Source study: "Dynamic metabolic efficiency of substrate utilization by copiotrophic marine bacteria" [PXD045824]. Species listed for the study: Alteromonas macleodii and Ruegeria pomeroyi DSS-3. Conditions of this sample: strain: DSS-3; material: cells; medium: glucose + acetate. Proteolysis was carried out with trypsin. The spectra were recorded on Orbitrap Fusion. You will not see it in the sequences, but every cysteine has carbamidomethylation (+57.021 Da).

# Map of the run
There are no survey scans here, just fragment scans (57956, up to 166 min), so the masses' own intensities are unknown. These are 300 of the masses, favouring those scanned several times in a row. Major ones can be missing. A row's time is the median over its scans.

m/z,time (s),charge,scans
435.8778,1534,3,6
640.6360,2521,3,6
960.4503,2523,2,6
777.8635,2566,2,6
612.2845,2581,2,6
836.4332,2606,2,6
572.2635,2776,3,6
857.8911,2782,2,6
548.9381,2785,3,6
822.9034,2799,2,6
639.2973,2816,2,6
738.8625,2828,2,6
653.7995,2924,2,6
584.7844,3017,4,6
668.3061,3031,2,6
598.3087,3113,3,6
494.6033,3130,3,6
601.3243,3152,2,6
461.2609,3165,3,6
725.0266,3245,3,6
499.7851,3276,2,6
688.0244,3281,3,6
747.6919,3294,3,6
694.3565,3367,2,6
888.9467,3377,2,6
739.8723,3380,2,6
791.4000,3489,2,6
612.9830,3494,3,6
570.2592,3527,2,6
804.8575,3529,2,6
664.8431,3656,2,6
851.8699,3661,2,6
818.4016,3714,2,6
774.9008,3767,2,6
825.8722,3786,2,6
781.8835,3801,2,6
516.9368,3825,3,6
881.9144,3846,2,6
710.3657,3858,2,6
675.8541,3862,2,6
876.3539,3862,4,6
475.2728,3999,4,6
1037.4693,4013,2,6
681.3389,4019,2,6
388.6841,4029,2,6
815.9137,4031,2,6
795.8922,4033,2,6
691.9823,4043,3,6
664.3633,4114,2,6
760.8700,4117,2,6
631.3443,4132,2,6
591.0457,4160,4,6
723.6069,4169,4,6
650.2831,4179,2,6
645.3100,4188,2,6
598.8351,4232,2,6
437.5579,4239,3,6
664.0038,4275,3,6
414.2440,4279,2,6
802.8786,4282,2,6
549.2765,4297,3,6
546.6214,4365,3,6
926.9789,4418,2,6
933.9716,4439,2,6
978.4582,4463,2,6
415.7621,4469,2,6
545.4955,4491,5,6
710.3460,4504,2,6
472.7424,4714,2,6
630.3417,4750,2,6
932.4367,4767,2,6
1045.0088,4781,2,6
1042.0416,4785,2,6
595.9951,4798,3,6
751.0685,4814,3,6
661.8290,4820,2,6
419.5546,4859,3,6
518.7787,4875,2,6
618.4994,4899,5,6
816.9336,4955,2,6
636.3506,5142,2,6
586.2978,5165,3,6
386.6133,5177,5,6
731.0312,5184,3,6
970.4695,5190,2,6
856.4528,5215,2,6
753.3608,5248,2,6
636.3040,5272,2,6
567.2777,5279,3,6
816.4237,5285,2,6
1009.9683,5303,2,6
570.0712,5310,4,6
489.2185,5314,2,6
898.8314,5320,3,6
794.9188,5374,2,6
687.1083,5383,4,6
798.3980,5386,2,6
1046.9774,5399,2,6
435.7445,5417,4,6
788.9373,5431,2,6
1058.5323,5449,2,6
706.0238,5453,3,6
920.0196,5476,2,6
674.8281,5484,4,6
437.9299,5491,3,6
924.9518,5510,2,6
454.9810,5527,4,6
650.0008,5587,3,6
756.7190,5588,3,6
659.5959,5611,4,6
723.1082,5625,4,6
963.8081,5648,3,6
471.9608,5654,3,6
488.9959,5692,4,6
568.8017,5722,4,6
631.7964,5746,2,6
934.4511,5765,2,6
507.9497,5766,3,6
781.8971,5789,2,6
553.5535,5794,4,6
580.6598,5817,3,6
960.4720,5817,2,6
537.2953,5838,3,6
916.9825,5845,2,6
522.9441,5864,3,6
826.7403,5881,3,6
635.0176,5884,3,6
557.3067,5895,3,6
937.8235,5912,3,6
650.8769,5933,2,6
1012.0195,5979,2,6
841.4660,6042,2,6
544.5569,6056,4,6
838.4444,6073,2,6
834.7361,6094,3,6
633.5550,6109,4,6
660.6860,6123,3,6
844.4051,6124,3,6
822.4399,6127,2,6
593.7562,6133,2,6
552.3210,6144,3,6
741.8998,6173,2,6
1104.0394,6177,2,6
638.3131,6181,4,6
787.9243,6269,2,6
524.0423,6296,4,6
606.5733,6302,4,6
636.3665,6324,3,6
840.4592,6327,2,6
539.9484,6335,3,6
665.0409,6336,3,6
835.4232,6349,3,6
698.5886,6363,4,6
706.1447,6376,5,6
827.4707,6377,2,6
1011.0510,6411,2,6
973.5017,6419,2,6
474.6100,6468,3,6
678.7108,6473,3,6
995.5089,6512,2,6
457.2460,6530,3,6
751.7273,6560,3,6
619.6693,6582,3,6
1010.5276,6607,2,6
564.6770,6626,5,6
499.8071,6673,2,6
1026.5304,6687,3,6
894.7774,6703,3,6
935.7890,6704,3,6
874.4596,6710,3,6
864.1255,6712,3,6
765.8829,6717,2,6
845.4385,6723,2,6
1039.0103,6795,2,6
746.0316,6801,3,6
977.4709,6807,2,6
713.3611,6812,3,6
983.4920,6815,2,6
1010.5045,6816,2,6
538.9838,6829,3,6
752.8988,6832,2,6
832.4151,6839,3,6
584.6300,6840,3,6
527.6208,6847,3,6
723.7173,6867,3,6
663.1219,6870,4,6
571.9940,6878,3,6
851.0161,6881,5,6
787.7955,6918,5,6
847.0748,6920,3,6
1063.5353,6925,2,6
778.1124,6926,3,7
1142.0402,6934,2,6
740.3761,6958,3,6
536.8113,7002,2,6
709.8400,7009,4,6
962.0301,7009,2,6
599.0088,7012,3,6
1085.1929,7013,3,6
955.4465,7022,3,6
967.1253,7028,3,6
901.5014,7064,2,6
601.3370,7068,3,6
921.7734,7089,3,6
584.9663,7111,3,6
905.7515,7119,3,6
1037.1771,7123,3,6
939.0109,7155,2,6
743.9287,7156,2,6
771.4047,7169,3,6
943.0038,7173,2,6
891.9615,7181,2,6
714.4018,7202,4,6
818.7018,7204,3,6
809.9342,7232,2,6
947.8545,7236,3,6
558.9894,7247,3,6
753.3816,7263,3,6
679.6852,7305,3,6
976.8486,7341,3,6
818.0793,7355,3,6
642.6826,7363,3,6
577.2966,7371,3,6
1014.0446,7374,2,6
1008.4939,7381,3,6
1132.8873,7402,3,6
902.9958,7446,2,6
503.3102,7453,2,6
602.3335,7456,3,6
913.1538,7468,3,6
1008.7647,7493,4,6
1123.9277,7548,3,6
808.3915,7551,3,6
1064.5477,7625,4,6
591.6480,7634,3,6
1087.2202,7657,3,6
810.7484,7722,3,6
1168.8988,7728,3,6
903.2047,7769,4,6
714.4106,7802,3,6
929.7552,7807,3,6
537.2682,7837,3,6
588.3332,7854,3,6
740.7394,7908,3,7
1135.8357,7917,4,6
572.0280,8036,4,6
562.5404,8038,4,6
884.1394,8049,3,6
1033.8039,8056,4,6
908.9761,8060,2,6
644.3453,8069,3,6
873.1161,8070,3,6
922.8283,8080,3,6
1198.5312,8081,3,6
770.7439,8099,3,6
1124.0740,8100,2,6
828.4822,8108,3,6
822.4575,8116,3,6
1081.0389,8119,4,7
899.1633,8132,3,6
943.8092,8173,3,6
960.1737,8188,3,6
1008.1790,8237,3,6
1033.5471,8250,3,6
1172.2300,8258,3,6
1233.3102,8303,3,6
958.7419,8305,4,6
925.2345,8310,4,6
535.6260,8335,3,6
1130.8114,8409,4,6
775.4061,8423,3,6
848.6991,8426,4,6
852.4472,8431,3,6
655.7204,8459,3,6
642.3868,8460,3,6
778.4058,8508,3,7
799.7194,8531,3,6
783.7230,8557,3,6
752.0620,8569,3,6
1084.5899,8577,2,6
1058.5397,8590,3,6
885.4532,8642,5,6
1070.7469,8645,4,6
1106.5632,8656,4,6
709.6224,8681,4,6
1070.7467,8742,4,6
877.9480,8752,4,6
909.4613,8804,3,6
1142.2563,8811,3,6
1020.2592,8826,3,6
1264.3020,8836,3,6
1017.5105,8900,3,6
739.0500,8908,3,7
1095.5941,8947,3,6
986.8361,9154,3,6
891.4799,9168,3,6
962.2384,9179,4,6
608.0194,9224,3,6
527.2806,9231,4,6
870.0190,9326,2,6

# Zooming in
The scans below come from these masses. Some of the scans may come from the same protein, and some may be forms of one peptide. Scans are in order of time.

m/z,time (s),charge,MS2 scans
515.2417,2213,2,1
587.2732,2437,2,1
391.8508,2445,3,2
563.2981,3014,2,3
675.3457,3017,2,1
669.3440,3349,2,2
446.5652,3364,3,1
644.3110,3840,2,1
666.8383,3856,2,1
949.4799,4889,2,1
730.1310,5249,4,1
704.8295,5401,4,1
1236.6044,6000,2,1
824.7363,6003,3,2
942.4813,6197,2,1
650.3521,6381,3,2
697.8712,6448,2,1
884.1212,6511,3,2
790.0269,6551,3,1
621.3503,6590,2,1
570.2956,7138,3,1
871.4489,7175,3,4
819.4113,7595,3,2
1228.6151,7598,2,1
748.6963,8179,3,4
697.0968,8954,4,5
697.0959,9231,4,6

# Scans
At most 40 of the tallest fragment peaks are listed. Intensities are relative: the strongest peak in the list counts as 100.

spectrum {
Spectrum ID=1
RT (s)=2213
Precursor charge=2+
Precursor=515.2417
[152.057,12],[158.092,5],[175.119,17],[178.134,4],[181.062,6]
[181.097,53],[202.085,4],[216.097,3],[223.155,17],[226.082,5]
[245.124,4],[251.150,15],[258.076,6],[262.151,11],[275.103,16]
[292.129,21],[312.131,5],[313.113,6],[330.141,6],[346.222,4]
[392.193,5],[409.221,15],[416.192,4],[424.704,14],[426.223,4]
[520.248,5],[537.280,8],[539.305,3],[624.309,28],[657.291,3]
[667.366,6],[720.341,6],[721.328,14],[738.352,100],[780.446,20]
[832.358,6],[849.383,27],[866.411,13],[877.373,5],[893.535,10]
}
Plausible peptides:
1) YQNSQFSR (0.99)
From: Dihydroxy-acid dehydratase, putative (SPO2410, Q5LQS8)
Marked peaks: 158.09 is y1-NH3, 175.12 is y1, 216.10 is int(SQ), 245.12 is y2-NH3, 262.15 is y2, 275.10 is b2-NH3, 292.13 is b2, 312.13 is int(QNS-H2O), 330.14 is int(QNS), 392.19 is y3-NH3, 409.22 is y3, 424.70 is y7-H2O 2+, 520.25 is y4-NH3, 537.28 is y4, 624.31 is y5, 720.34 is y6-H2O, 721.33 is y6-NH3, 738.35 is y6, 849.38 is y7-NH3, 866.41 is y7
Probably mixed in: HLLQIHNR (2+, m/z 515.80): 251.15 is b2, 426.22 is y3, 539.31 is y4, 667.37 is y5, 780.45 is y6, 893.54 is y7

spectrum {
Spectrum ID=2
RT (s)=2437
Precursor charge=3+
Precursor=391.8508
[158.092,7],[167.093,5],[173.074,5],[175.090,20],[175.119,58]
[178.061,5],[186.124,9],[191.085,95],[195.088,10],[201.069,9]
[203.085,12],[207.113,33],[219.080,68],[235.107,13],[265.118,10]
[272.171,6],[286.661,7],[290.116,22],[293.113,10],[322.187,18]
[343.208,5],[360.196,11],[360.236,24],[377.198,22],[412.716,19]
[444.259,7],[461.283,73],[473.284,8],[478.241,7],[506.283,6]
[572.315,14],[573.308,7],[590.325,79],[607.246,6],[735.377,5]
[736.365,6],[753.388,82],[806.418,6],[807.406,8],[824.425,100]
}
Plausible peptides:
1) MSMAYETGKR (0.99)
From: Dihydroxy-acid dehydratase, putative (SPO2410, Q5LQS8)
Marked peaks: 158.09 is y1-NH3, 175.09 is int(MA-CO), 175.12 is y1, 186.12 is int(GK), 191.09 is a2, 201.07 is b2-H2O, 203.09 is int(MA), 207.11 is int(AY-CO), 219.08 is b2, 235.11 is int(AY), 265.12 is int(YE-CO), 286.66 is y5-H2O 2+, 290.12 is int(SMA), 293.11 is int(YE), 343.21 is y3-NH3, 360.24 is y3, 377.20 is y6 2+, 412.72 is y7 2+, 444.26 is y4-NH3, 461.28 is y4, 478.24 is y8 2+, 572.32 is y5-H2O, 590.33 is y5, 735.38 is y6-H2O, 736.37 is y6-NH3, 753.39 is y6, 806.42 is y7-H2O, 807.41 is y7-NH3, 824.43 is y7

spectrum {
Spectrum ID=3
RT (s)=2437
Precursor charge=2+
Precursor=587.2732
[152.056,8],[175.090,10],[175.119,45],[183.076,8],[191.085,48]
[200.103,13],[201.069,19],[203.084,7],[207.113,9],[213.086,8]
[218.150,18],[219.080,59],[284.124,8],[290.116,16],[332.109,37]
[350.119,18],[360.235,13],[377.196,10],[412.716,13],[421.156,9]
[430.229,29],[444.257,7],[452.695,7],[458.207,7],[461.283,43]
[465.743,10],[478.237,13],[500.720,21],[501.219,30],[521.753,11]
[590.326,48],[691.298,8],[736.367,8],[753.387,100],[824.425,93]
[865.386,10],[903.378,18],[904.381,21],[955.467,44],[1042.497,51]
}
Same neutral mass as scan 2, in a different charge state and at about the same time. Shared peaks include that scan's y3, y4, y5, y6, y6 2+, y7, y7 2+ and y8 2+.
Plausible peptides:
1) MSMAYETGKR (0.99)
From: Dihydroxy-acid dehydratase, putative (SPO2410, Q5LQS8)
Marked peaks: 175.09 is int(MA-CO), 175.12 is y1, 191.09 is a2, 201.07 is b2-H2O, 203.08 is int(MA), 219.08 is b2, 290.12 is int(SMA), 332.11 is b3-H2O, 350.12 is b3, 360.24 is y3, 377.20 is y6 2+, 412.72 is y7 2+, 421.16 is b4, 444.26 is y4-NH3, 461.28 is y4, 478.24 is y8 2+, 521.75 is y9 2+, 590.33 is y5, 736.37 is y6-NH3, 753.39 is y6, 824.43 is y7, 955.47 is y8, 1042.50 is y9

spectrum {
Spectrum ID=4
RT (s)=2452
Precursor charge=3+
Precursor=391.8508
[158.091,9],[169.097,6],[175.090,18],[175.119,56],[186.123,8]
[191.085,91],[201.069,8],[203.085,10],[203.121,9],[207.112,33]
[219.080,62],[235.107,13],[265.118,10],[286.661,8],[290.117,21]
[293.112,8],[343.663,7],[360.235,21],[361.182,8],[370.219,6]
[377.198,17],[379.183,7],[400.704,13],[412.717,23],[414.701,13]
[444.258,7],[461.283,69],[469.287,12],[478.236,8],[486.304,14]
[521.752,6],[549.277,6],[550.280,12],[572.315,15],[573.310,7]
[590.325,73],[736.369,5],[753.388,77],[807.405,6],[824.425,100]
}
Same precursor as scan 2 and at about the same time. The peaks in common include that scan's y3, y4, y5, y6, y6 2+, y7, y7 2+ and y8 2+.
Plausible peptides:
1) MSMAYETGKR (0.99)
From: Dihydroxy-acid dehydratase, putative (SPO2410, Q5LQS8)
Marked peaks: 158.09 is y1-NH3, 175.09 is int(MA-CO), 175.12 is y1, 186.12 is int(GK), 191.09 is a2, 201.07 is b2-H2O, 203.09 is int(MA), 207.11 is int(AY-CO), 219.08 is b2, 235.11 is int(AY), 265.12 is int(YE-CO), 286.66 is y5-H2O 2+, 290.12 is int(SMA), 293.11 is int(YE), 360.24 is y3, 377.20 is y6 2+, 412.72 is y7 2+, 444.26 is y4-NH3, 461.28 is y4, 478.24 is y8 2+, 521.75 is y9 2+, 572.32 is y5-H2O, 590.33 is y5, 736.37 is y6-NH3, 753.39 is y6, 807.41 is y7-NH3, 824.43 is y7

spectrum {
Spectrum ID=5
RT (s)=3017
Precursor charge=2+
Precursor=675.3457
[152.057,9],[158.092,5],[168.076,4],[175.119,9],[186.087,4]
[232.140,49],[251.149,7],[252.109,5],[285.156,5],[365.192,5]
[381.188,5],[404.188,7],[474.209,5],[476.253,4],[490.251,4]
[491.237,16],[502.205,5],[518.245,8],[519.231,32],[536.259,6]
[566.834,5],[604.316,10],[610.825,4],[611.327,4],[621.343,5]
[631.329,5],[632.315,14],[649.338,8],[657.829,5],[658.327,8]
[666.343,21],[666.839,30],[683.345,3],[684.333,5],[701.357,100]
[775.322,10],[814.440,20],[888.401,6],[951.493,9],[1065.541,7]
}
Plausible peptides:
1) QGVNHLPTVGDGR (0.90)
From: Dihydroxy-acid dehydratase, putative (SPO2410, Q5LQS8)
Marked peaks: 158.09 is a2, 168.08 is b2-H2O, 175.12 is y1, 186.09 is b2, 232.14 is y2, 251.15 is int(HL), 252.11 is int(NH), 285.16 is b3, 365.19 is int(NHL), 381.19 is b4-H2O, 404.19 is y4, 476.25 is y9 2+, 518.25 is b5-H2O, 519.23 is b5-NH3, 536.26 is b5, 611.33 is y12 2+, 621.34 is a6, 631.33 is b6-H2O, 632.32 is b6-NH3, 649.34 is b6, 666.34 is prec-H2O 2+, 666.84 is prec-NH3 2+, 683.35 is y7-H2O, 684.33 is y7-NH3, 701.36 is y7, 814.44 is y8, 951.49 is y9, 1065.54 is y10

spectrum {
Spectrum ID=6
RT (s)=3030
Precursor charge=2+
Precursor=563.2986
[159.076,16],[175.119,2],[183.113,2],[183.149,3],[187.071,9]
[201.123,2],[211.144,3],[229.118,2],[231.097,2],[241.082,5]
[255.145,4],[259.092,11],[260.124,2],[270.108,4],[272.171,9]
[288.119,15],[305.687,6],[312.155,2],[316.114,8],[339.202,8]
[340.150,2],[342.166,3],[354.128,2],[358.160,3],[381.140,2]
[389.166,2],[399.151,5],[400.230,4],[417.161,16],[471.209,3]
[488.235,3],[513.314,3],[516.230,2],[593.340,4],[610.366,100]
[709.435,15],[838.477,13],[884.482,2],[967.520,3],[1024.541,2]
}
Plausible peptides:
1) TGEEVPIQPR (0.99)
From: Integration host factor subunit alpha (ihfA, Q5LQJ4)
Marked peaks: 159.08 is b2, 175.12 is y1, 183.15 is int(PI-CO), 187.07 is int(GE), 201.12 is int(EV-CO), 211.14 is int(PI), 229.12 is int(EV), 231.10 is int(EE-CO), 241.08 is int(EE-H2O), 255.15 is y2-NH3, 259.09 is int(EE), 260.12 is a3, 270.11 is b3-H2O, 272.17 is y2, 288.12 is b3, 305.69 is y5 2+, 316.11 is int(GEE), 339.20 is int(PIQ), 340.15 is int(EEV-H2O), 358.16 is int(EEV), 389.17 is a4, 399.15 is b4-H2O, 400.23 is y3, 417.16 is b4, 488.24 is a5, 513.31 is y4, 516.23 is b5, 593.34 is y5-NH3, 610.37 is y5, 709.44 is y6, 838.48 is y7, 967.52 is y8, 1024.54 is y9

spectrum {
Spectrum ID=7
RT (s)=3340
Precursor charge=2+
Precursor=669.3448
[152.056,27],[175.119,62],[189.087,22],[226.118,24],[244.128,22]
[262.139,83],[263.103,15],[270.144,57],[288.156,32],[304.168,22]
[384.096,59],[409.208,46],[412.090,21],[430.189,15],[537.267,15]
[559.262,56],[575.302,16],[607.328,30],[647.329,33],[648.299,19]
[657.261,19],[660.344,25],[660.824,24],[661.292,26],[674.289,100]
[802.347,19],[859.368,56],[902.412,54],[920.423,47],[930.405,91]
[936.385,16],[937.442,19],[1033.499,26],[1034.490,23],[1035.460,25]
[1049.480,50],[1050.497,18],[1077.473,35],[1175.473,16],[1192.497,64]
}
Plausible peptides:
1) TSVISQDFRER (0.99)
From: Dihydroxy-acid dehydratase, putative (SPO2410, Q5LQS8)
Marked peaks: 175.12 is y1, 189.09 is b2, 270.14 is b3-H2O, 288.16 is b3, 575.30 is y9 2+, 607.33 is y4, 660.34 is prec-H2O 2+, 660.82 is prec-NH3 2+, 920.42 is y7-NH3, 937.44 is y7, 1033.50 is y8-NH3
Probably mixed in: RTWDDQGAFDK (2+, m/z 669.81): 262.14 is y2, 409.21 is y3, 537.27 is y5, 559.26 is b4, 674.29 is b5, 802.35 is b6, 859.37 is b7, 930.41 is b8, 1077.47 is b9, 1192.50 is b10

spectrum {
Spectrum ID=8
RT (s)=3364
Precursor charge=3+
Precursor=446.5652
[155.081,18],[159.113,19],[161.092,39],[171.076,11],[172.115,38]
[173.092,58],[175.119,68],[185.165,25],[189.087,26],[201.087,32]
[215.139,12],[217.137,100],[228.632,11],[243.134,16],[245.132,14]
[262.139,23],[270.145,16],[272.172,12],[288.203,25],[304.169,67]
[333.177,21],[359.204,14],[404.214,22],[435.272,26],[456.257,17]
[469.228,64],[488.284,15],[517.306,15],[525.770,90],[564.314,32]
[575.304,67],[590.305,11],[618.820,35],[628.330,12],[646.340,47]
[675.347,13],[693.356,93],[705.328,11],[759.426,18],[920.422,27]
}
Same neutral mass as scan 7, at another charge and at about the same time. Recurring here: that scan's b2, y1 and y9 2+.
Plausible peptides:
1) TSVISQDFRER (0.99)
From: Dihydroxy-acid dehydratase, putative (SPO2410, Q5LQS8)
Marked peaks: 161.09 is a2, 171.08 is b2-H2O, 175.12 is y1, 189.09 is b2, 270.15 is b3-H2O, 304.17 is y4 2+, 469.23 is y7 2+, 525.77 is y8 2+, 575.30 is y9 2+, 590.31 is y4-NH3, 618.82 is y10 2+, 705.33 is y5-NH3, 920.42 is y7-NH3
Probably mixed in: MIELAADK (2+, m/z 445.74): 245.13 is b2, 262.14 is y2, 333.18 is y3, 404.21 is y4, 646.34 is y6, 759.43 is y7

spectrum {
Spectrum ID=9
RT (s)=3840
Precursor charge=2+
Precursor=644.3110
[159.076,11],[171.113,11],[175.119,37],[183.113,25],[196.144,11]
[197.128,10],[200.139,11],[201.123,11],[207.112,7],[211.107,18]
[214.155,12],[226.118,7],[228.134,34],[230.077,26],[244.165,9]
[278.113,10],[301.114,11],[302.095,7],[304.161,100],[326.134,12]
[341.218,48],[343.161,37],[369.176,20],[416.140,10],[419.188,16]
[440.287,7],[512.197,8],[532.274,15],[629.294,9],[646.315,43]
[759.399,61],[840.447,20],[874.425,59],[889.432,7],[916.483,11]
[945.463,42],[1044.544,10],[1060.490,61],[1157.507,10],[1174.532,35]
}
Plausible peptides:
1) INDADLNIDER (0.99)
From: Dihydroxy-acid dehydratase, putative (SPO2410, Q5LQS8)
Marked peaks: 175.12 is y1, 200.14 is a2, 211.11 is b2-NH3, 228.13 is b2, 230.08 is int(ND), 301.11 is int(NDA), 302.10 is int(DAD), 304.16 is y2, 326.13 is b3-NH3, 341.22 is int(LNI), 343.16 is b3, 416.14 is int(NDAD), 419.19 is y3, 512.20 is b5-NH3, 532.27 is y4, 629.29 is y5-NH3, 646.32 is y5, 759.40 is y6, 874.43 is y7, 945.46 is y8, 1060.49 is y9, 1157.51 is y10-NH3, 1174.53 is y10

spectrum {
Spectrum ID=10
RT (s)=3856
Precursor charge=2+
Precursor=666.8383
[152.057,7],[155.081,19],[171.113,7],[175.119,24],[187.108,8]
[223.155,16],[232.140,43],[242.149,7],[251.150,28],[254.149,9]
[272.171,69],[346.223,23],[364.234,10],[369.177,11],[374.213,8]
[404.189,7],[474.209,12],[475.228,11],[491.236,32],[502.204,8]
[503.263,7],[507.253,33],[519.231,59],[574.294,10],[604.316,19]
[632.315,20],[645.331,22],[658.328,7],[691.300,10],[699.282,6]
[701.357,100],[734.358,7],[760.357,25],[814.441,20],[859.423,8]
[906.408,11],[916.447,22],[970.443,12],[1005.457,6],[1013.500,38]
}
Against scan 5, the neutral mass is about 17.01 Da lighter. Shared peaks include scan 5's y1, y2, y4, y7 and y8. Moved by the same mass: that scan's b5 to 519.23, b6 to 632.32.
Plausible peptides:
1) (pyro)-QGVNHLPTVGDGR (0.99)
From: Dihydroxy-acid dehydratase, putative (SPO2410, Q5LQS8)
Marked peaks: 175.12 is y1, 223.16 is int(HL-CO), 232.14 is y2, 251.15 is int(HL), 404.19 is y4, 491.24 is a5, 502.20 is b5-NH3, 519.23 is b5, 574.29 is y11-NH3 2+, 604.32 is a6, 632.32 is b6, 658.33 is prec-NH3 2+, 701.36 is y7, 814.44 is y8
Probably mixed in: VSMPGVDAAEAQR (2+, m/z 665.82): 187.11 is b2, 374.21 is y3, 645.33 is y6, 760.36 is y7, 859.42 is y8, 916.45 is y9, 1013.50 is y10

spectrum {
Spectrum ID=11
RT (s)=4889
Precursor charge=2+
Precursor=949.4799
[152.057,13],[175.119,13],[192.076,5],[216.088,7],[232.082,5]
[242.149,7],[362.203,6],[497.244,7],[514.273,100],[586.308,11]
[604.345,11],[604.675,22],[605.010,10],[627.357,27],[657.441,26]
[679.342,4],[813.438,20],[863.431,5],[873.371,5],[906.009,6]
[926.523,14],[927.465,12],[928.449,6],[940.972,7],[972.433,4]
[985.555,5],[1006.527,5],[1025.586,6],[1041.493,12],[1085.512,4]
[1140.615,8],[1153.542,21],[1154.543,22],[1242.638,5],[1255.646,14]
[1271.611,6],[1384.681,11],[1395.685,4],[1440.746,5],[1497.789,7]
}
Plausible peptides:
1) TANNGGKDDVLWIPGANR (0.99)
From: Corrinoid adenosyltransferase (SPO0722, Q5LVH9)
Marked peaks: 175.12 is y1, 497.24 is y5-NH3, 514.27 is y5, 627.36 is y6, 813.44 is y7, 863.43 is y16 2+, 873.37 is b9, 926.52 is y8, 940.97 is prec-NH3 2+, 972.43 is b10, 1025.59 is y9, 1085.51 is b11, 1140.62 is y10, 1255.65 is y11, 1271.61 is b12, 1384.68 is b13, 1440.75 is y13, 1497.79 is y14

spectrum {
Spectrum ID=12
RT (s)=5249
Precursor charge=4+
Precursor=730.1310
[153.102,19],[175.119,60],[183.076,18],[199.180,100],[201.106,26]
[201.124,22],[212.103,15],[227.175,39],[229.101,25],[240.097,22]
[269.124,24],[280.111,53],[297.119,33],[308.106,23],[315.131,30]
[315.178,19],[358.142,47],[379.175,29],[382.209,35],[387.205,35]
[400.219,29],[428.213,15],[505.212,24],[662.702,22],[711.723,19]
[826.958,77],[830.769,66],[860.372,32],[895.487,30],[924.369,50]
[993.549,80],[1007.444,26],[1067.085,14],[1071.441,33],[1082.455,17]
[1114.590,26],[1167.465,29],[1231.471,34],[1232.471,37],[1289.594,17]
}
Plausible peptides:
1) EAGGIPMEFPVHPIQETGKRPTAALDR (0.90)
From: Dihydroxy-acid dehydratase, putative (SPO2410, Q5LQS8)
Marked peaks: 175.12 is y1, 183.08 is b2-H2O, 240.10 is b3-H2O, 297.12 is b4-H2O, 315.13 is b4, 358.14 is int(PME), 400.22 is a5, 428.21 is b5, 505.21 is int(PMEF), 662.70 is y18 3+, 711.72 is y19 3+, 826.96 is y15 2+, 830.77 is y22 3+, 895.49 is y16 2+, 993.55 is y18 2+, 1067.09 is y19 2+

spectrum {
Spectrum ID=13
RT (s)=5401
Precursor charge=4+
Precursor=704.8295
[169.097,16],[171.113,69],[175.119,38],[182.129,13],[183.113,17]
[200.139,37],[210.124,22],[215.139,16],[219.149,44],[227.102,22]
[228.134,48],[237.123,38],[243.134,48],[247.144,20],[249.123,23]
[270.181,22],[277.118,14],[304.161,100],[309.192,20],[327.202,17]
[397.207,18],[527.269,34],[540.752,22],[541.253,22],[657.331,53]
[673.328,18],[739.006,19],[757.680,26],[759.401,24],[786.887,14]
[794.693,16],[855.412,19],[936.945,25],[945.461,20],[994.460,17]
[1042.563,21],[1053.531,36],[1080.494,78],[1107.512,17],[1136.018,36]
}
Compared with scan 9, the neutral mass is about 1528.68 Da heavier. Recurring here: scan 9's y1, y2, y6 and y8.
Plausible peptides:
1) AVVFEGPEDYHERINDADLNIDER (0.90)
From: Dihydroxy-acid dehydratase, putative (SPO2410, Q5LQS8)
Marked peaks: 171.11 is b2, 175.12 is y1, 270.18 is b3, 304.16 is y2, 757.68 is y19 3+, 759.40 is y6, 786.89 is y13 2+, 855.41 is y14 2+, 936.95 is y15 2+, 945.46 is y8, 994.46 is y16 2+, 1136.02 is y19 2+

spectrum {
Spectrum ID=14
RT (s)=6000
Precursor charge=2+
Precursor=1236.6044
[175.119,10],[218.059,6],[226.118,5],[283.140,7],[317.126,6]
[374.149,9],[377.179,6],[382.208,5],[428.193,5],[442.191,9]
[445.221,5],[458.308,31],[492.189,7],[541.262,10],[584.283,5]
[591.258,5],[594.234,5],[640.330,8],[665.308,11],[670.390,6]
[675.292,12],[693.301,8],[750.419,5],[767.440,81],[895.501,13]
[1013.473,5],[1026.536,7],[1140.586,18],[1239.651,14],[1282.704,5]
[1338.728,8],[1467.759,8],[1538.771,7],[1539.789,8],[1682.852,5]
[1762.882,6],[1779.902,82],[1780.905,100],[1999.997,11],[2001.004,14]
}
Plausible peptides:
1) GVGCVGYPGSAEVVNMQPPDAVIR (0.99)
From: Dihydroxy-acid dehydratase, putative (SPO2410, Q5LQS8)
Marked peaks: 175.12 is y1, 218.06 is int(GC), 226.12 is int(QP), 317.13 is int(VGC), 374.15 is b4, 442.19 is int(PGSAE), 458.31 is y4, 541.26 is int(PGSAEV), 665.31 is a7, 670.39 is y6, 675.29 is b7-H2O, 693.30 is b7, 750.42 is y7-NH3, 767.44 is y7, 895.50 is y8, 1026.54 is y9, 1140.59 is y10, 1239.65 is y11, 1338.73 is y12, 1467.76 is y13, 1682.85 is y16, 1762.88 is y17-NH3, 1779.90 is y17, 1780.91 is y17 iso1, 2000.00 is y19, 2001.00 is y19 iso1

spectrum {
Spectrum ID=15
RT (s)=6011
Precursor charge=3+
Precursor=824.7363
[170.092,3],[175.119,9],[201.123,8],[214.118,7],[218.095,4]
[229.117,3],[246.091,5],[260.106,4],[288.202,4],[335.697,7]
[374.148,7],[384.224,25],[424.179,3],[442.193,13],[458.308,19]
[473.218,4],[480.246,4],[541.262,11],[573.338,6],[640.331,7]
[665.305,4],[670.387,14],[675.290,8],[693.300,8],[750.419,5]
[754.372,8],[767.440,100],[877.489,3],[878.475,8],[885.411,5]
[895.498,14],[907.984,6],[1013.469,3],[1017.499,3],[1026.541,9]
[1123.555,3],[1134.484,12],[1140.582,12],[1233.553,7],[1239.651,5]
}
The same neutral mass as scan 14, at another charge and at about the same time. The peaks in common include that scan's y1, y4, y6, y7, y8, y9, y10 and y11.
Plausible peptides:
1) GVGCVGYPGSAEVVNMQPPDAVIR (0.99)
From: Dihydroxy-acid dehydratase, putative (SPO2410, Q5LQS8)
Marked peaks: 175.12 is y1, 201.12 is int(EV-CO), 214.12 is b3, 218.10 is int(NM-CO), 229.12 is int(EV), 246.09 is int(NM), 260.11 is int(CV), 288.20 is y2, 335.70 is y6 2+, 374.15 is b4, 384.22 is y7 2+, 442.19 is int(PGSAE), 458.31 is y4, 473.22 is b5, 480.25 is int(PPDAV), 541.26 is int(PGSAEV), 573.34 is y5, 665.31 is a7, 670.39 is y6, 675.29 is b7-H2O, 693.30 is b7, 750.42 is y7-NH3, 767.44 is y7, 877.49 is y8-H2O, 878.48 is y8-NH3, 895.50 is y8, 1026.54 is y9, 1123.56 is y10-NH3, 1134.48 is b12, 1140.58 is y10, 1233.55 is b13, 1239.65 is y11

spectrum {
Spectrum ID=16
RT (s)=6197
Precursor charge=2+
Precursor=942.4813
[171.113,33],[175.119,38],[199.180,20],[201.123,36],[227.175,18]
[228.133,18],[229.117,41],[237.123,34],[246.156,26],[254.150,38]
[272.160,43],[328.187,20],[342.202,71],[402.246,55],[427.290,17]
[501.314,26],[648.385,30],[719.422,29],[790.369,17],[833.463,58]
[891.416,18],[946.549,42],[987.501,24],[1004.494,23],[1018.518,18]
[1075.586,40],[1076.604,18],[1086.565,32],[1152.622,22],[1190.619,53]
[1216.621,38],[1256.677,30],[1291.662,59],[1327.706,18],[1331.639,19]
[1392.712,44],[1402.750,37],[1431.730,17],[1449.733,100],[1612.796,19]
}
Plausible peptides:
1) VATYGTTDELNAFVGVAR (0.99)
From: Corrinoid adenosyltransferase (SPO0722, Q5LVH9)
Marked peaks: 171.11 is b2, 175.12 is y1, 228.13 is int(LN), 246.16 is y2, 254.15 is b3-H2O, 272.16 is b3, 402.25 is y4, 501.31 is y5, 648.39 is y6, 719.42 is y7, 833.46 is y8, 946.55 is y9, 1075.59 is y10, 1190.62 is y11, 1291.66 is y12, 1392.71 is y13, 1431.73 is y14-H2O, 1449.73 is y14, 1612.80 is y15

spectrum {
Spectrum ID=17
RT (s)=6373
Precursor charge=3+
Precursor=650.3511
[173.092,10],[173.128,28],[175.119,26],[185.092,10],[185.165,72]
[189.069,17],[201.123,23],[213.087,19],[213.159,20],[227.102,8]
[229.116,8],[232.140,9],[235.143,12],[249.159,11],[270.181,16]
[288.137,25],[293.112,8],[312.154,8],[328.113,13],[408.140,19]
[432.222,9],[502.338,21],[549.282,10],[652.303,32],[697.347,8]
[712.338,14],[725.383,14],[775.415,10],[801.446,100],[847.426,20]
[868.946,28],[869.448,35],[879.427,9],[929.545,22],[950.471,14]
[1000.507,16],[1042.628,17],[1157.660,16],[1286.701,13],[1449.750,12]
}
Plausible peptides:
1) IVGMVYEDLKPSDILTR (0.99)
From: Dihydroxy-acid dehydratase, putative (SPO2410, Q5LQS8)
Marked peaks: 175.12 is y1, 185.09 is int(PS), 185.17 is a2, 189.07 is int(GM), 213.16 is b2, 270.18 is b3, 288.14 is int(VGM), 293.11 is int(YE), 408.14 is int(YED), 502.34 is y4, 725.38 is y12 2+, 801.45 is y7, 868.95 is y15 2+, 869.45 is y15 2+ iso1, 929.55 is y8, 1042.63 is y9, 1157.66 is y10, 1286.70 is y11, 1449.75 is y12
Probably mixed in: TVPDVSLNAVANLGYAEGR (3+, m/z 649.34): 201.12 is b2, 232.14 is y2, 432.22 is y4, 652.30 is y6, 879.43 is y8, 950.47 is y9

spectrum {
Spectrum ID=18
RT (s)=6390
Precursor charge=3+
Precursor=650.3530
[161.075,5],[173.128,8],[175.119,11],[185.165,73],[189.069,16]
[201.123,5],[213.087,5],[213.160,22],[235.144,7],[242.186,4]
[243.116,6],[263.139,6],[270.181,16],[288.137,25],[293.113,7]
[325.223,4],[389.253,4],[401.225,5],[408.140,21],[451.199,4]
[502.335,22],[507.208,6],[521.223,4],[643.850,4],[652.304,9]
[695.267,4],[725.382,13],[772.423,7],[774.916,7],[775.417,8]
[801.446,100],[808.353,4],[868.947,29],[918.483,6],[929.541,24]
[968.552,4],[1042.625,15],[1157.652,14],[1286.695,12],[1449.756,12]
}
Same precursor as scan 17 and at about the same time. The peaks in common include that scan's y7, y8, y9, y10, y11, y12, y12 2+ and y15 2+.
Plausible peptides:
1) IVGMVYEDLKPSDILTR (0.99)
From: Dihydroxy-acid dehydratase, putative (SPO2410, Q5LQS8)
Marked peaks: 161.08 is int(GM-CO), 175.12 is y1, 185.17 is a2, 189.07 is int(GM), 213.16 is b2, 235.14 is int(VY-CO), 242.19 is a3, 263.14 is int(VY), 270.18 is b3, 288.14 is int(VGM), 293.11 is int(YE), 389.25 is y3, 401.23 is b4, 408.14 is int(YED), 451.20 is int(GMVY), 502.34 is y4, 507.21 is int(VYED), 521.22 is int(YEDL), 643.85 is y11 2+, 725.38 is y12 2+, 774.92 is y13 2+, 775.42 is y13 2+ iso1, 801.45 is y7, 868.95 is y15 2+, 918.48 is y16 2+, 929.54 is y8, 1042.63 is y9, 1157.65 is y10, 1286.70 is y11, 1449.76 is y12

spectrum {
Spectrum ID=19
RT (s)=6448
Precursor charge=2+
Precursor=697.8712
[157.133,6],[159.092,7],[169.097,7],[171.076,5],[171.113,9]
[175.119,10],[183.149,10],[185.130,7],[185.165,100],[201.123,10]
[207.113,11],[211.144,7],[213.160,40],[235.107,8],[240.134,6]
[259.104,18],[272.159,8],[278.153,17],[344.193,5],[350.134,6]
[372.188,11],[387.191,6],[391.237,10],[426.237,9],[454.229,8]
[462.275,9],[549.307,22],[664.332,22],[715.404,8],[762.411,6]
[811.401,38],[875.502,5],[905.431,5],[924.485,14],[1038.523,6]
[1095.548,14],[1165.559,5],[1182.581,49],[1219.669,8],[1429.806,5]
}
Plausible peptides:
1) VLSGNLFDSALMK (0.99)
From: Dihydroxy-acid dehydratase, putative (SPO2410, Q5LQS8)
Marked peaks: 157.13 is int(AL-CO), 185.13 is int(AL), 185.17 is a2, 201.12 is int(LS), 213.16 is b2, 259.10 is int(SGN), 272.16 is int(SAL), 278.15 is y2, 350.13 is int(FDS), 372.19 is int(LSGN), 391.24 is y3, 454.23 is b5-NH3, 462.28 is y4, 549.31 is y5, 664.33 is y6, 811.40 is y7, 924.49 is y8, 1038.52 is y9, 1095.55 is y10, 1165.56 is y11-NH3, 1182.58 is y11

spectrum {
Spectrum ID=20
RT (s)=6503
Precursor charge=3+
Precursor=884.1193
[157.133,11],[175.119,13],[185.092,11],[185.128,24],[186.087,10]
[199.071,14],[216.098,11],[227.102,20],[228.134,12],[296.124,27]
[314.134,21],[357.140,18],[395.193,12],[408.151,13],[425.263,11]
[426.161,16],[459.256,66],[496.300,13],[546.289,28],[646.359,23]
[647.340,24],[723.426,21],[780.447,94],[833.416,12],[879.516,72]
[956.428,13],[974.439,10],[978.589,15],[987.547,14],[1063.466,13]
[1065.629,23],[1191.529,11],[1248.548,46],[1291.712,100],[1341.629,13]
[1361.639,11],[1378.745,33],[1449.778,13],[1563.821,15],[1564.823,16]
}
Plausible peptides:
1) QSGTSESPSILNASPESVVGGGLAHLR (0.99)
From: Dihydroxy-acid dehydratase, putative (SPO2410, Q5LQS8)
Marked peaks: 175.12 is y1, 185.09 is int(SP), 186.09 is int(NA), 199.07 is b2-NH3, 216.10 is b2, 227.10 is int(PE), 228.13 is int(LN), 296.12 is int(ESP-H2O), 314.13 is int(ESP), 357.14 is b4-NH3, 425.26 is y3, 496.30 is y4, 646.36 is y13 2+, 723.43 is y7, 780.45 is y8, 879.52 is y9, 956.43 is b10-H2O, 974.44 is b10, 978.59 is y10, 987.55 is y20 2+, 1291.71 is y13, 1341.63 is b14-H2O, 1378.75 is y14, 1449.78 is y15, 1563.82 is y16, 1564.82 is y16 iso1
Probably mixed in: IAVSLAEGTQMNAIGGADDWTSPGGTK (3+, m/z 883.09): 185.13 is b2, 459.26 is y5, 546.29 is y6, 647.34 is y7, 833.42 is y8, 1063.47 is y10, 1191.53 is y12, 1248.55 is y13, 1361.64 is y14

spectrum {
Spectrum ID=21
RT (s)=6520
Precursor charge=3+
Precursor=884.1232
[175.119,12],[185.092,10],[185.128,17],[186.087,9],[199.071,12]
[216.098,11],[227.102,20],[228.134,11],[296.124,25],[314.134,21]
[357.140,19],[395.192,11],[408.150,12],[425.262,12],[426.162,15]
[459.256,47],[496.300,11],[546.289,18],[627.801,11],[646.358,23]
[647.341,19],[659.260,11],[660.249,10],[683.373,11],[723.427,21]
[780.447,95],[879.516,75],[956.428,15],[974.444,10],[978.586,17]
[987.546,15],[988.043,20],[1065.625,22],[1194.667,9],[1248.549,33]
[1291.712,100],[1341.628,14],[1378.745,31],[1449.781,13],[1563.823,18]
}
The same precursor as scan 20 and at about the same time. Shared peaks include that scan's y9, y10, y13, y13 2+, y14, y15, y16 and y20 2+.
Plausible peptides:
1) QSGTSESPSILNASPESVVGGGLAHLR (0.99)
From: Dihydroxy-acid dehydratase, putative (SPO2410, Q5LQS8)
Marked peaks: 175.12 is y1, 185.09 is int(SP), 185.13 is int(LA), 186.09 is int(NA), 199.07 is b2-NH3, 216.10 is b2, 227.10 is int(PE), 228.13 is int(LN), 296.12 is int(ESP-H2O), 314.13 is int(ESP), 357.14 is b4-NH3, 425.26 is y3, 496.30 is y4, 646.36 is y13 2+, 659.26 is b7-H2O, 660.25 is b7-NH3, 723.43 is y7, 780.45 is y8, 879.52 is y9, 956.43 is b10-H2O, 974.44 is b10, 978.59 is y10, 987.55 is y20 2+, 988.04 is y20 2+ iso1, 1065.63 is y11, 1194.67 is y12, 1291.71 is y13, 1341.63 is b14-H2O, 1378.75 is y14, 1449.78 is y15, 1563.82 is y16

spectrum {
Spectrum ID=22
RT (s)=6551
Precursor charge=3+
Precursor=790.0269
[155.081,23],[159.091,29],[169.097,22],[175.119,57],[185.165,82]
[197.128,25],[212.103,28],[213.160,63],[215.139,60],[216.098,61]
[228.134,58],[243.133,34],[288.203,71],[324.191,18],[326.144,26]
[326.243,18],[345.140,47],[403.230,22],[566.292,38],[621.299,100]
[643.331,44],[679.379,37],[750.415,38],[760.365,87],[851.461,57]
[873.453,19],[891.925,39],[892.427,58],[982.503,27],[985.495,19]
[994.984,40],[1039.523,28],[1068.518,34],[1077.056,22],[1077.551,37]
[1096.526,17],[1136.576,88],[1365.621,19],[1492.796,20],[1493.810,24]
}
Plausible peptides:
1) SQEWFDNPNNPGMTALYVER (0.99)
From: Dihydroxy-acid dehydratase, putative (SPO2410, Q5LQS8)
Marked peaks: 159.09 is imm. W, 175.12 is y1, 216.10 is b2, 326.14 is int(NPN), 345.14 is b3, 403.23 is y3, 566.29 is y4, 679.38 is y5, 750.42 is y6, 851.46 is y7, 982.50 is y8, 1039.52 is y9, 1136.58 is y10

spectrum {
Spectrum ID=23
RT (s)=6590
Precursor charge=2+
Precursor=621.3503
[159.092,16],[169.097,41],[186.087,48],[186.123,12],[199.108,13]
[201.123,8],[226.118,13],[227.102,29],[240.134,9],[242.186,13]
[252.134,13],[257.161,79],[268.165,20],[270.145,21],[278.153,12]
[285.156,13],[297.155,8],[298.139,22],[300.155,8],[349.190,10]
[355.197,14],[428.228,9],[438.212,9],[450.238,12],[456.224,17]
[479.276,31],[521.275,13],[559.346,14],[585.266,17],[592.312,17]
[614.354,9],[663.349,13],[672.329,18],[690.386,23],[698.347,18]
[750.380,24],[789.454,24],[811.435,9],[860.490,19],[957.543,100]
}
Plausible peptides:
1) AGGVPAVMGELLK (0.99)
From: Dihydroxy-acid dehydratase, putative (SPO2410, Q5LQS8)
Marked peaks: 186.09 is b3, 242.19 is y2-H2O, 257.16 is a4, 268.17 is int(VPA), 285.16 is b4, 300.16 is int(GEL), 479.28 is y9 2+, 559.35 is y5, 585.27 is int(PAVMGE), 690.39 is y6, 789.45 is y7, 860.49 is y8, 957.54 is y9

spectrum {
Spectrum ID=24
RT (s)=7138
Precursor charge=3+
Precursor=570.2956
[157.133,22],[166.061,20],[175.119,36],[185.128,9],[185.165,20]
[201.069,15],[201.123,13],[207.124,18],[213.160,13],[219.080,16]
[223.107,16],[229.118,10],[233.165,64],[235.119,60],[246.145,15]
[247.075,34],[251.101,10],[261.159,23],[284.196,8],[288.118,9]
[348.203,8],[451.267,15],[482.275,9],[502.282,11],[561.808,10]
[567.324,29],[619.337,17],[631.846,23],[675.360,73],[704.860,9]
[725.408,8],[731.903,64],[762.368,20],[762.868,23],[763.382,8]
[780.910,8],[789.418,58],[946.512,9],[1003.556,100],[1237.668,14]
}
Plausible peptides:
1) MDLSEAVFREVGLSR (0.99)
From: Integration host factor subunit alpha (ihfA, Q5LQJ4)
Marked peaks: 175.12 is y1, 219.08 is a2, 247.08 is b2, 288.12 is int(SEA), 482.28 is y8 2+, 567.32 is y10 2+, 631.85 is y11 2+, 675.36 is y12 2+, 731.90 is y13 2+, 780.91 is y14-NH3 2+, 789.42 is y14 2+, 946.51 is y8-NH3

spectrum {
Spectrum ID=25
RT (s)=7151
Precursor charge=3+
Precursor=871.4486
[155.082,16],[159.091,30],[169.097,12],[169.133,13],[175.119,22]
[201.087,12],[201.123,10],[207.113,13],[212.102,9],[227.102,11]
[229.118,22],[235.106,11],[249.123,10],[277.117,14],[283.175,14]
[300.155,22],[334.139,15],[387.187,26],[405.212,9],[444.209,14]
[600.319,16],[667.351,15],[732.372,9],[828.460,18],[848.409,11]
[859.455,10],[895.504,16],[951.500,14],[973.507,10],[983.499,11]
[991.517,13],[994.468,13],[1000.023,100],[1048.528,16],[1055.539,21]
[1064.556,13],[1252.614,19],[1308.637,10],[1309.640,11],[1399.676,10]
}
Plausible peptides:
1) IDAWQPPEIVSQTPWQEIYRR (0.90)
From: Dihydroxy-acid dehydratase, putative (SPO2410, Q5LQS8)
Marked peaks: 159.09 is imm. W, 175.12 is y1, 201.12 is a2, 229.12 is b2, 300.16 is b3, 732.37 is y11 2+, 951.50 is y15 2+, 991.52 is y16-NH3 2+, 1000.02 is y16 2+, 1055.54 is y17-NH3 2+

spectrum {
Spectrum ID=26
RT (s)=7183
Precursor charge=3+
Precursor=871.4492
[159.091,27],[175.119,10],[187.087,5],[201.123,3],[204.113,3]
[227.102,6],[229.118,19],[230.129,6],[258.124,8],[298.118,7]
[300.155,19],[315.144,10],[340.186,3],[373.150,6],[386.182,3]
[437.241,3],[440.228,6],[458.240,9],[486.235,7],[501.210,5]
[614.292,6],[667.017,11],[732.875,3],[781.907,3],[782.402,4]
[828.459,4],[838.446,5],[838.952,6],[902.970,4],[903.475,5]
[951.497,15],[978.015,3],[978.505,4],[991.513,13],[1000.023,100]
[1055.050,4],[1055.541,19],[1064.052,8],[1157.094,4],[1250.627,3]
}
Same precursor as scan 25. The peaks in common include that scan's b2, b3, y1, y15 2+ and y16 2+.
Plausible peptides:
1) IDAWQPPEIVSQTPWQEIYRR (0.90)
From: Dihydroxy-acid dehydratase, putative (SPO2410, Q5LQS8)
Marked peaks: 159.09 is imm. W, 175.12 is y1, 201.12 is a2, 227.10 is int(PE), 229.12 is b2, 230.13 is int(AW-CO), 258.12 is int(AW), 300.16 is b3, 315.14 is int(WQ), 340.19 is int(PEI), 373.15 is int(DAW), 386.18 is int(AWQ), 437.24 is int(PPEI), 458.24 is a4, 486.24 is b4, 501.21 is int(DAWQ), 614.29 is b5, 781.91 is y12 2+, 782.40 is y12 2+ iso1, 838.45 is y13 2+, 838.95 is y13 2+ iso1, 902.97 is y14 2+, 903.48 is y14 2+ iso1, 951.50 is y15 2+, 991.51 is y16-NH3 2+, 1000.02 is y16 2+, 1055.05 is y17-H2O 2+, 1055.54 is y17-NH3 2+, 1064.05 is y17 2+, 1157.09 is y18 2+

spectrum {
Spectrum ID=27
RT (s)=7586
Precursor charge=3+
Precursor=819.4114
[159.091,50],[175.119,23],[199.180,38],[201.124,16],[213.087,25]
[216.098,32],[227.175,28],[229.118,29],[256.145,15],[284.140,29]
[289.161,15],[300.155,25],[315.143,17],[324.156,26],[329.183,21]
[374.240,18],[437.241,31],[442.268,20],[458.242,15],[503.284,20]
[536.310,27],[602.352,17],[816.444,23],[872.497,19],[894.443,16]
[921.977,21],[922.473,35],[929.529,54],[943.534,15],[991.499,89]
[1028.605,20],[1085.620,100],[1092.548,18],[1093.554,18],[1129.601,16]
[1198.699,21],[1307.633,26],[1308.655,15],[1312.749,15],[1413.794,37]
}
Against scan 25, the neutral mass is about 156.11 Da lighter. Shared peaks include scan 25's b2, b3 and y1. Moved by the same mass, divided by the ion's charge: that scan's y16 2+ to 921.98 (y15 2+ here).
Plausible peptides:
1) IDAWQPPEIVSQTPWQEIYR (0.90)
From: Dihydroxy-acid dehydratase, putative (SPO2410, Q5LQS8)
Marked peaks: 159.09 is imm. W, 175.12 is y1, 201.12 is a2, 229.12 is b2, 300.16 is b3, 324.16 is int(PPE), 437.24 is int(PPEI), 536.31 is int(PPEIV), 894.44 is y6, 921.98 is y15 2+, 922.47 is y15 2+ iso1, 991.50 is y7, 1092.55 is y8, 1093.55 is y8 iso1, 1307.63 is y10

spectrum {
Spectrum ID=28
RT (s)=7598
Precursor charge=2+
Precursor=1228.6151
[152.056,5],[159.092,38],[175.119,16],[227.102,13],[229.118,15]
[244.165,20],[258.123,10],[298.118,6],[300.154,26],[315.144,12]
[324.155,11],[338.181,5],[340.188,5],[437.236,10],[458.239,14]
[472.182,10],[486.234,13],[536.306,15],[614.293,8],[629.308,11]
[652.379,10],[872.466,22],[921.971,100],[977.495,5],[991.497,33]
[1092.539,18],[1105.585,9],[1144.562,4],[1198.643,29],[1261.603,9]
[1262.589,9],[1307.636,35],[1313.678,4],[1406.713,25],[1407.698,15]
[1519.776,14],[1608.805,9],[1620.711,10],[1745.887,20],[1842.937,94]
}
The same neutral mass as scan 27, in a different charge state and at about the same time. Recurring here: that scan's b2, b3, y1, y7, y8, y10 and y15 2+.
Plausible peptides:
1) IDAWQPPEIVSQTPWQEIYR (0.99)
From: Dihydroxy-acid dehydratase, putative (SPO2410, Q5LQS8)
Marked peaks: 159.09 is imm. W, 175.12 is y1, 227.10 is int(PE), 229.12 is b2, 258.12 is int(AW), 300.15 is b3, 315.14 is int(WQ), 324.16 is int(PPE), 338.18 is y2, 340.19 is int(PEI), 437.24 is int(PPEI), 458.24 is a4, 486.23 is b4, 536.31 is int(PPEIV), 614.29 is b5, 921.97 is y15 2+, 977.50 is y16-NH3 2+, 991.50 is y7, 1092.54 is y8, 1307.64 is y10, 1406.71 is y11, 1519.78 is y12, 1745.89 is y14, 1842.94 is y15

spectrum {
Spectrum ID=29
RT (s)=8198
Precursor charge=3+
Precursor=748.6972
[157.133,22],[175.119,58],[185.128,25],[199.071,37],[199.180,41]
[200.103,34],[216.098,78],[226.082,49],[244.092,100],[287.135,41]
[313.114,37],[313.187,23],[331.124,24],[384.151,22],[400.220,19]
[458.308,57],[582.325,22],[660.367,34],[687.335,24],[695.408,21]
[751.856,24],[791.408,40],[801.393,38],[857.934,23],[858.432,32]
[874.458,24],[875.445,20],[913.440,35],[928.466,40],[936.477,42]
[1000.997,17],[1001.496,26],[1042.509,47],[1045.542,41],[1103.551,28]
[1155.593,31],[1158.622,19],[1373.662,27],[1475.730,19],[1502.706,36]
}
Plausible peptides:
1) NESAQLVESMLNHMSDALVR (0.99)
From: Integration host factor subunit alpha (ihfA, Q5LQJ4)
Marked peaks: 157.13 is int(AL-CO), 175.12 is y1, 185.13 is int(AL), 200.10 is int(AQ), 216.10 is a2, 226.08 is b2-H2O, 244.09 is b2, 287.14 is int(SAQ), 313.11 is b3-H2O, 313.19 is int(AQL), 331.12 is b3, 384.15 is b4-H2O, 400.22 is int(SAQL), 458.31 is y4, 660.37 is y6, 687.34 is y12 2+, 751.86 is y13 2+, 791.41 is y7, 801.39 is y14 2+, 857.93 is y15 2+, 858.43 is y15 2+ iso1, 928.47 is y8, 1001.00 is y18 2+, 1001.50 is y18 2+ iso1, 1042.51 is y9, 1155.59 is y10, 1373.66 is y12, 1502.71 is y13

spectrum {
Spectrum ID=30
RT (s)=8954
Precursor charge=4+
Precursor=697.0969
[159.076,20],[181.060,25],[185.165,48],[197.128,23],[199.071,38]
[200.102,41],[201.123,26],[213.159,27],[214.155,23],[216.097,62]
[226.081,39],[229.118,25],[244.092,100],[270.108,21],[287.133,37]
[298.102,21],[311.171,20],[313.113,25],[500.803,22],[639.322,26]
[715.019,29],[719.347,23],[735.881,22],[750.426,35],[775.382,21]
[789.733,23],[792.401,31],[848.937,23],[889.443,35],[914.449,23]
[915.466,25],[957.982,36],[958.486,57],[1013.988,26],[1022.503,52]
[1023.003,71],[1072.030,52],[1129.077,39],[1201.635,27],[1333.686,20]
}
Against scan 29, this peptide measures about 541.29 Da heavier. The peaks in common include scan 29's b2. Shifted by that mass, divided by the ion's charge: scan 29's y6 to 1201.64 (y11 here), y12 2+ to 957.98 (y17 2+ here), y13 2+ to 1022.50 (y18 2+ here), y14 2+ to 1072.03 (y19 2+ here).
Plausible peptides:
1) NESAQLVESMLNHMSDALVRGEQVK (0.90)
From: Integration host factor subunit alpha (ihfA, Q5LQJ4)
Marked peaks: 216.10 is a2, 226.08 is b2-H2O, 244.09 is b2, 287.13 is int(SAQ), 313.11 is b3-H2O, 715.02 is y19 3+, 792.40 is y14 2+, 848.94 is y15 2+, 914.45 is y16 2+, 957.98 is y17 2+, 958.49 is y17 2+ iso1, 1013.99 is y18-NH3 2+, 1022.50 is y18 2+, 1023.00 is y18 2+ iso1, 1072.03 is y19 2+, 1201.64 is y11

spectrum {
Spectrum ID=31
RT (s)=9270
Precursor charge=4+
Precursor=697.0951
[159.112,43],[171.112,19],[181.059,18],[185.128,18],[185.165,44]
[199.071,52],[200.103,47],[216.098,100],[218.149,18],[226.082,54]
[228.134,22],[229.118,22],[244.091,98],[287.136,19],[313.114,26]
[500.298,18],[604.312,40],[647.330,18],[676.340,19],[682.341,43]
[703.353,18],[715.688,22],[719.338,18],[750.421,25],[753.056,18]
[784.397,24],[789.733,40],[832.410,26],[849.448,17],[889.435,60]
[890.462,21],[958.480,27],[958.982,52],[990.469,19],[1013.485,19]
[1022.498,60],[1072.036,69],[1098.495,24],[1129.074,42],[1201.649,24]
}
The same precursor as scan 30, but 5 min later. Shared peaks include that scan's b2, y11, y18 2+ and y19 2+.
Plausible peptides:
1) NESAQLVESMLNHMSDALVRGEQVK (0.60)
From: Integration host factor subunit alpha (ihfA, Q5LQJ4), if the peptide is right
Marked peaks: 216.10 is a2, 226.08 is b2-H2O, 244.09 is b2, 287.14 is int(SAQ), 313.11 is b3-H2O, 500.30 is y9 2+, 1013.49 is y18-H2O 2+, 1022.50 is y18 2+, 1072.04 is y19 2+, 1201.65 is y11

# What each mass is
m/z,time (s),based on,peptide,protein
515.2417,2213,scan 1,YQNSQFSR,"Dihydroxy-acid dehydratase, putative (Q5LQS8)"
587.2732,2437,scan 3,MSMAYETGKR,"Dihydroxy-acid dehydratase, putative (Q5LQS8)"
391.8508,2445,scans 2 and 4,MSMAYETGKR,"Dihydroxy-acid dehydratase, putative (Q5LQS8)"
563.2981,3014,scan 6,TGEEVPIQPR,ihfA
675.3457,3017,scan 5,QGVNHLPTVGDGR,"Dihydroxy-acid dehydratase, putative (Q5LQS8)"
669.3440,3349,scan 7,TSVISQDFRER,"Dihydroxy-acid dehydratase, putative (Q5LQS8)"
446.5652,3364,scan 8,TSVISQDFRER,"Dihydroxy-acid dehydratase, putative (Q5LQS8)"
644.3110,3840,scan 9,INDADLNIDER,"Dihydroxy-acid dehydratase, putative (Q5LQS8)"
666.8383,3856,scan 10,(pyro)-QGVNHLPTVGDGR,"Dihydroxy-acid dehydratase, putative (Q5LQS8)"
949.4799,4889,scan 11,TANNGGKDDVLWIPGANR,Corrinoid adenosyltransferase (Q5LVH9)
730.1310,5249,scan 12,EAGGIPMEFPVHPIQETGKRPTAALDR,"Dihydroxy-acid dehydratase, putative (Q5LQS8)"
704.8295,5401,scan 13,AVVFEGPEDYHERINDADLNIDER,"Dihydroxy-acid dehydratase, putative (Q5LQS8)"
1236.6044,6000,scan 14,GVGCVGYPGSAEVVNMQPPDAVIR,"Dihydroxy-acid dehydratase, putative (Q5LQS8)"
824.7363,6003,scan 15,GVGCVGYPGSAEVVNMQPPDAVIR,"Dihydroxy-acid dehydratase, putative (Q5LQS8)"
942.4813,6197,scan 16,VATYGTTDELNAFVGVAR,Corrinoid adenosyltransferase (Q5LVH9)
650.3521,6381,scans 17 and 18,IVGMVYEDLKPSDILTR,"Dihydroxy-acid dehydratase, putative (Q5LQS8)"
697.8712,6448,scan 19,VLSGNLFDSALMK,"Dihydroxy-acid dehydratase, putative (Q5LQS8)"
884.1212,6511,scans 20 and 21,QSGTSESPSILNASPESVVGGGLAHLR,"Dihydroxy-acid dehydratase, putative (Q5LQS8)"
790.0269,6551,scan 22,SQEWFDNPNNPGMTALYVER,"Dihydroxy-acid dehydratase, putative (Q5LQS8)"
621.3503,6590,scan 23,AGGVPAVMGELLK,"Dihydroxy-acid dehydratase, putative (Q5LQS8)"
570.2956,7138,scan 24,MDLSEAVFREVGLSR,ihfA
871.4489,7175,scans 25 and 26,IDAWQPPEIVSQTPWQEIYRR,"Dihydroxy-acid dehydratase, putative (Q5LQS8)"
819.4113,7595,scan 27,IDAWQPPEIVSQTPWQEIYR,"Dihydroxy-acid dehydratase, putative (Q5LQS8)"
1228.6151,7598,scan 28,IDAWQPPEIVSQTPWQEIYR,"Dihydroxy-acid dehydratase, putative (Q5LQS8)"
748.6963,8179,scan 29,NESAQLVESMLNHMSDALVR,ihfA
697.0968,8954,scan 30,NESAQLVESMLNHMSDALVRGEQVK,ihfA
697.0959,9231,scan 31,NESAQLVESMLNHMSDALVRGEQVK (uncertain),"ihfA, if the peptide is right"

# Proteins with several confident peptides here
- Scans 1, 2, 3, 4, 5, 7, 8, 9, 10, 12, 13, 14, 15, 17, 18, 19, 20, 21, 22, 23, 25, 26, 27 and 28: 15 peptides of Dihydroxy-acid dehydratase, putative (SPO2410, Q5LQS8). These scans cover residues 12-39, 78-104, 236-262, 328-340, 386-409, 424-447, 454-517 and 544-564 of its 593 residues.
- Scans 6, 24, 29 and 30: 4 peptides of Integration host factor subunit alpha (ihfA, Q5LQJ4). These scans cover residues 9-48 and 70-79 of its 100 residues. Scan 31 may belong here too.
- Scans 11 and 16: 2 peptides of Corrinoid adenosyltransferase (SPO0722, Q5LVH9). These scans cover residues 32-49 and 173-190 of its 190 residues.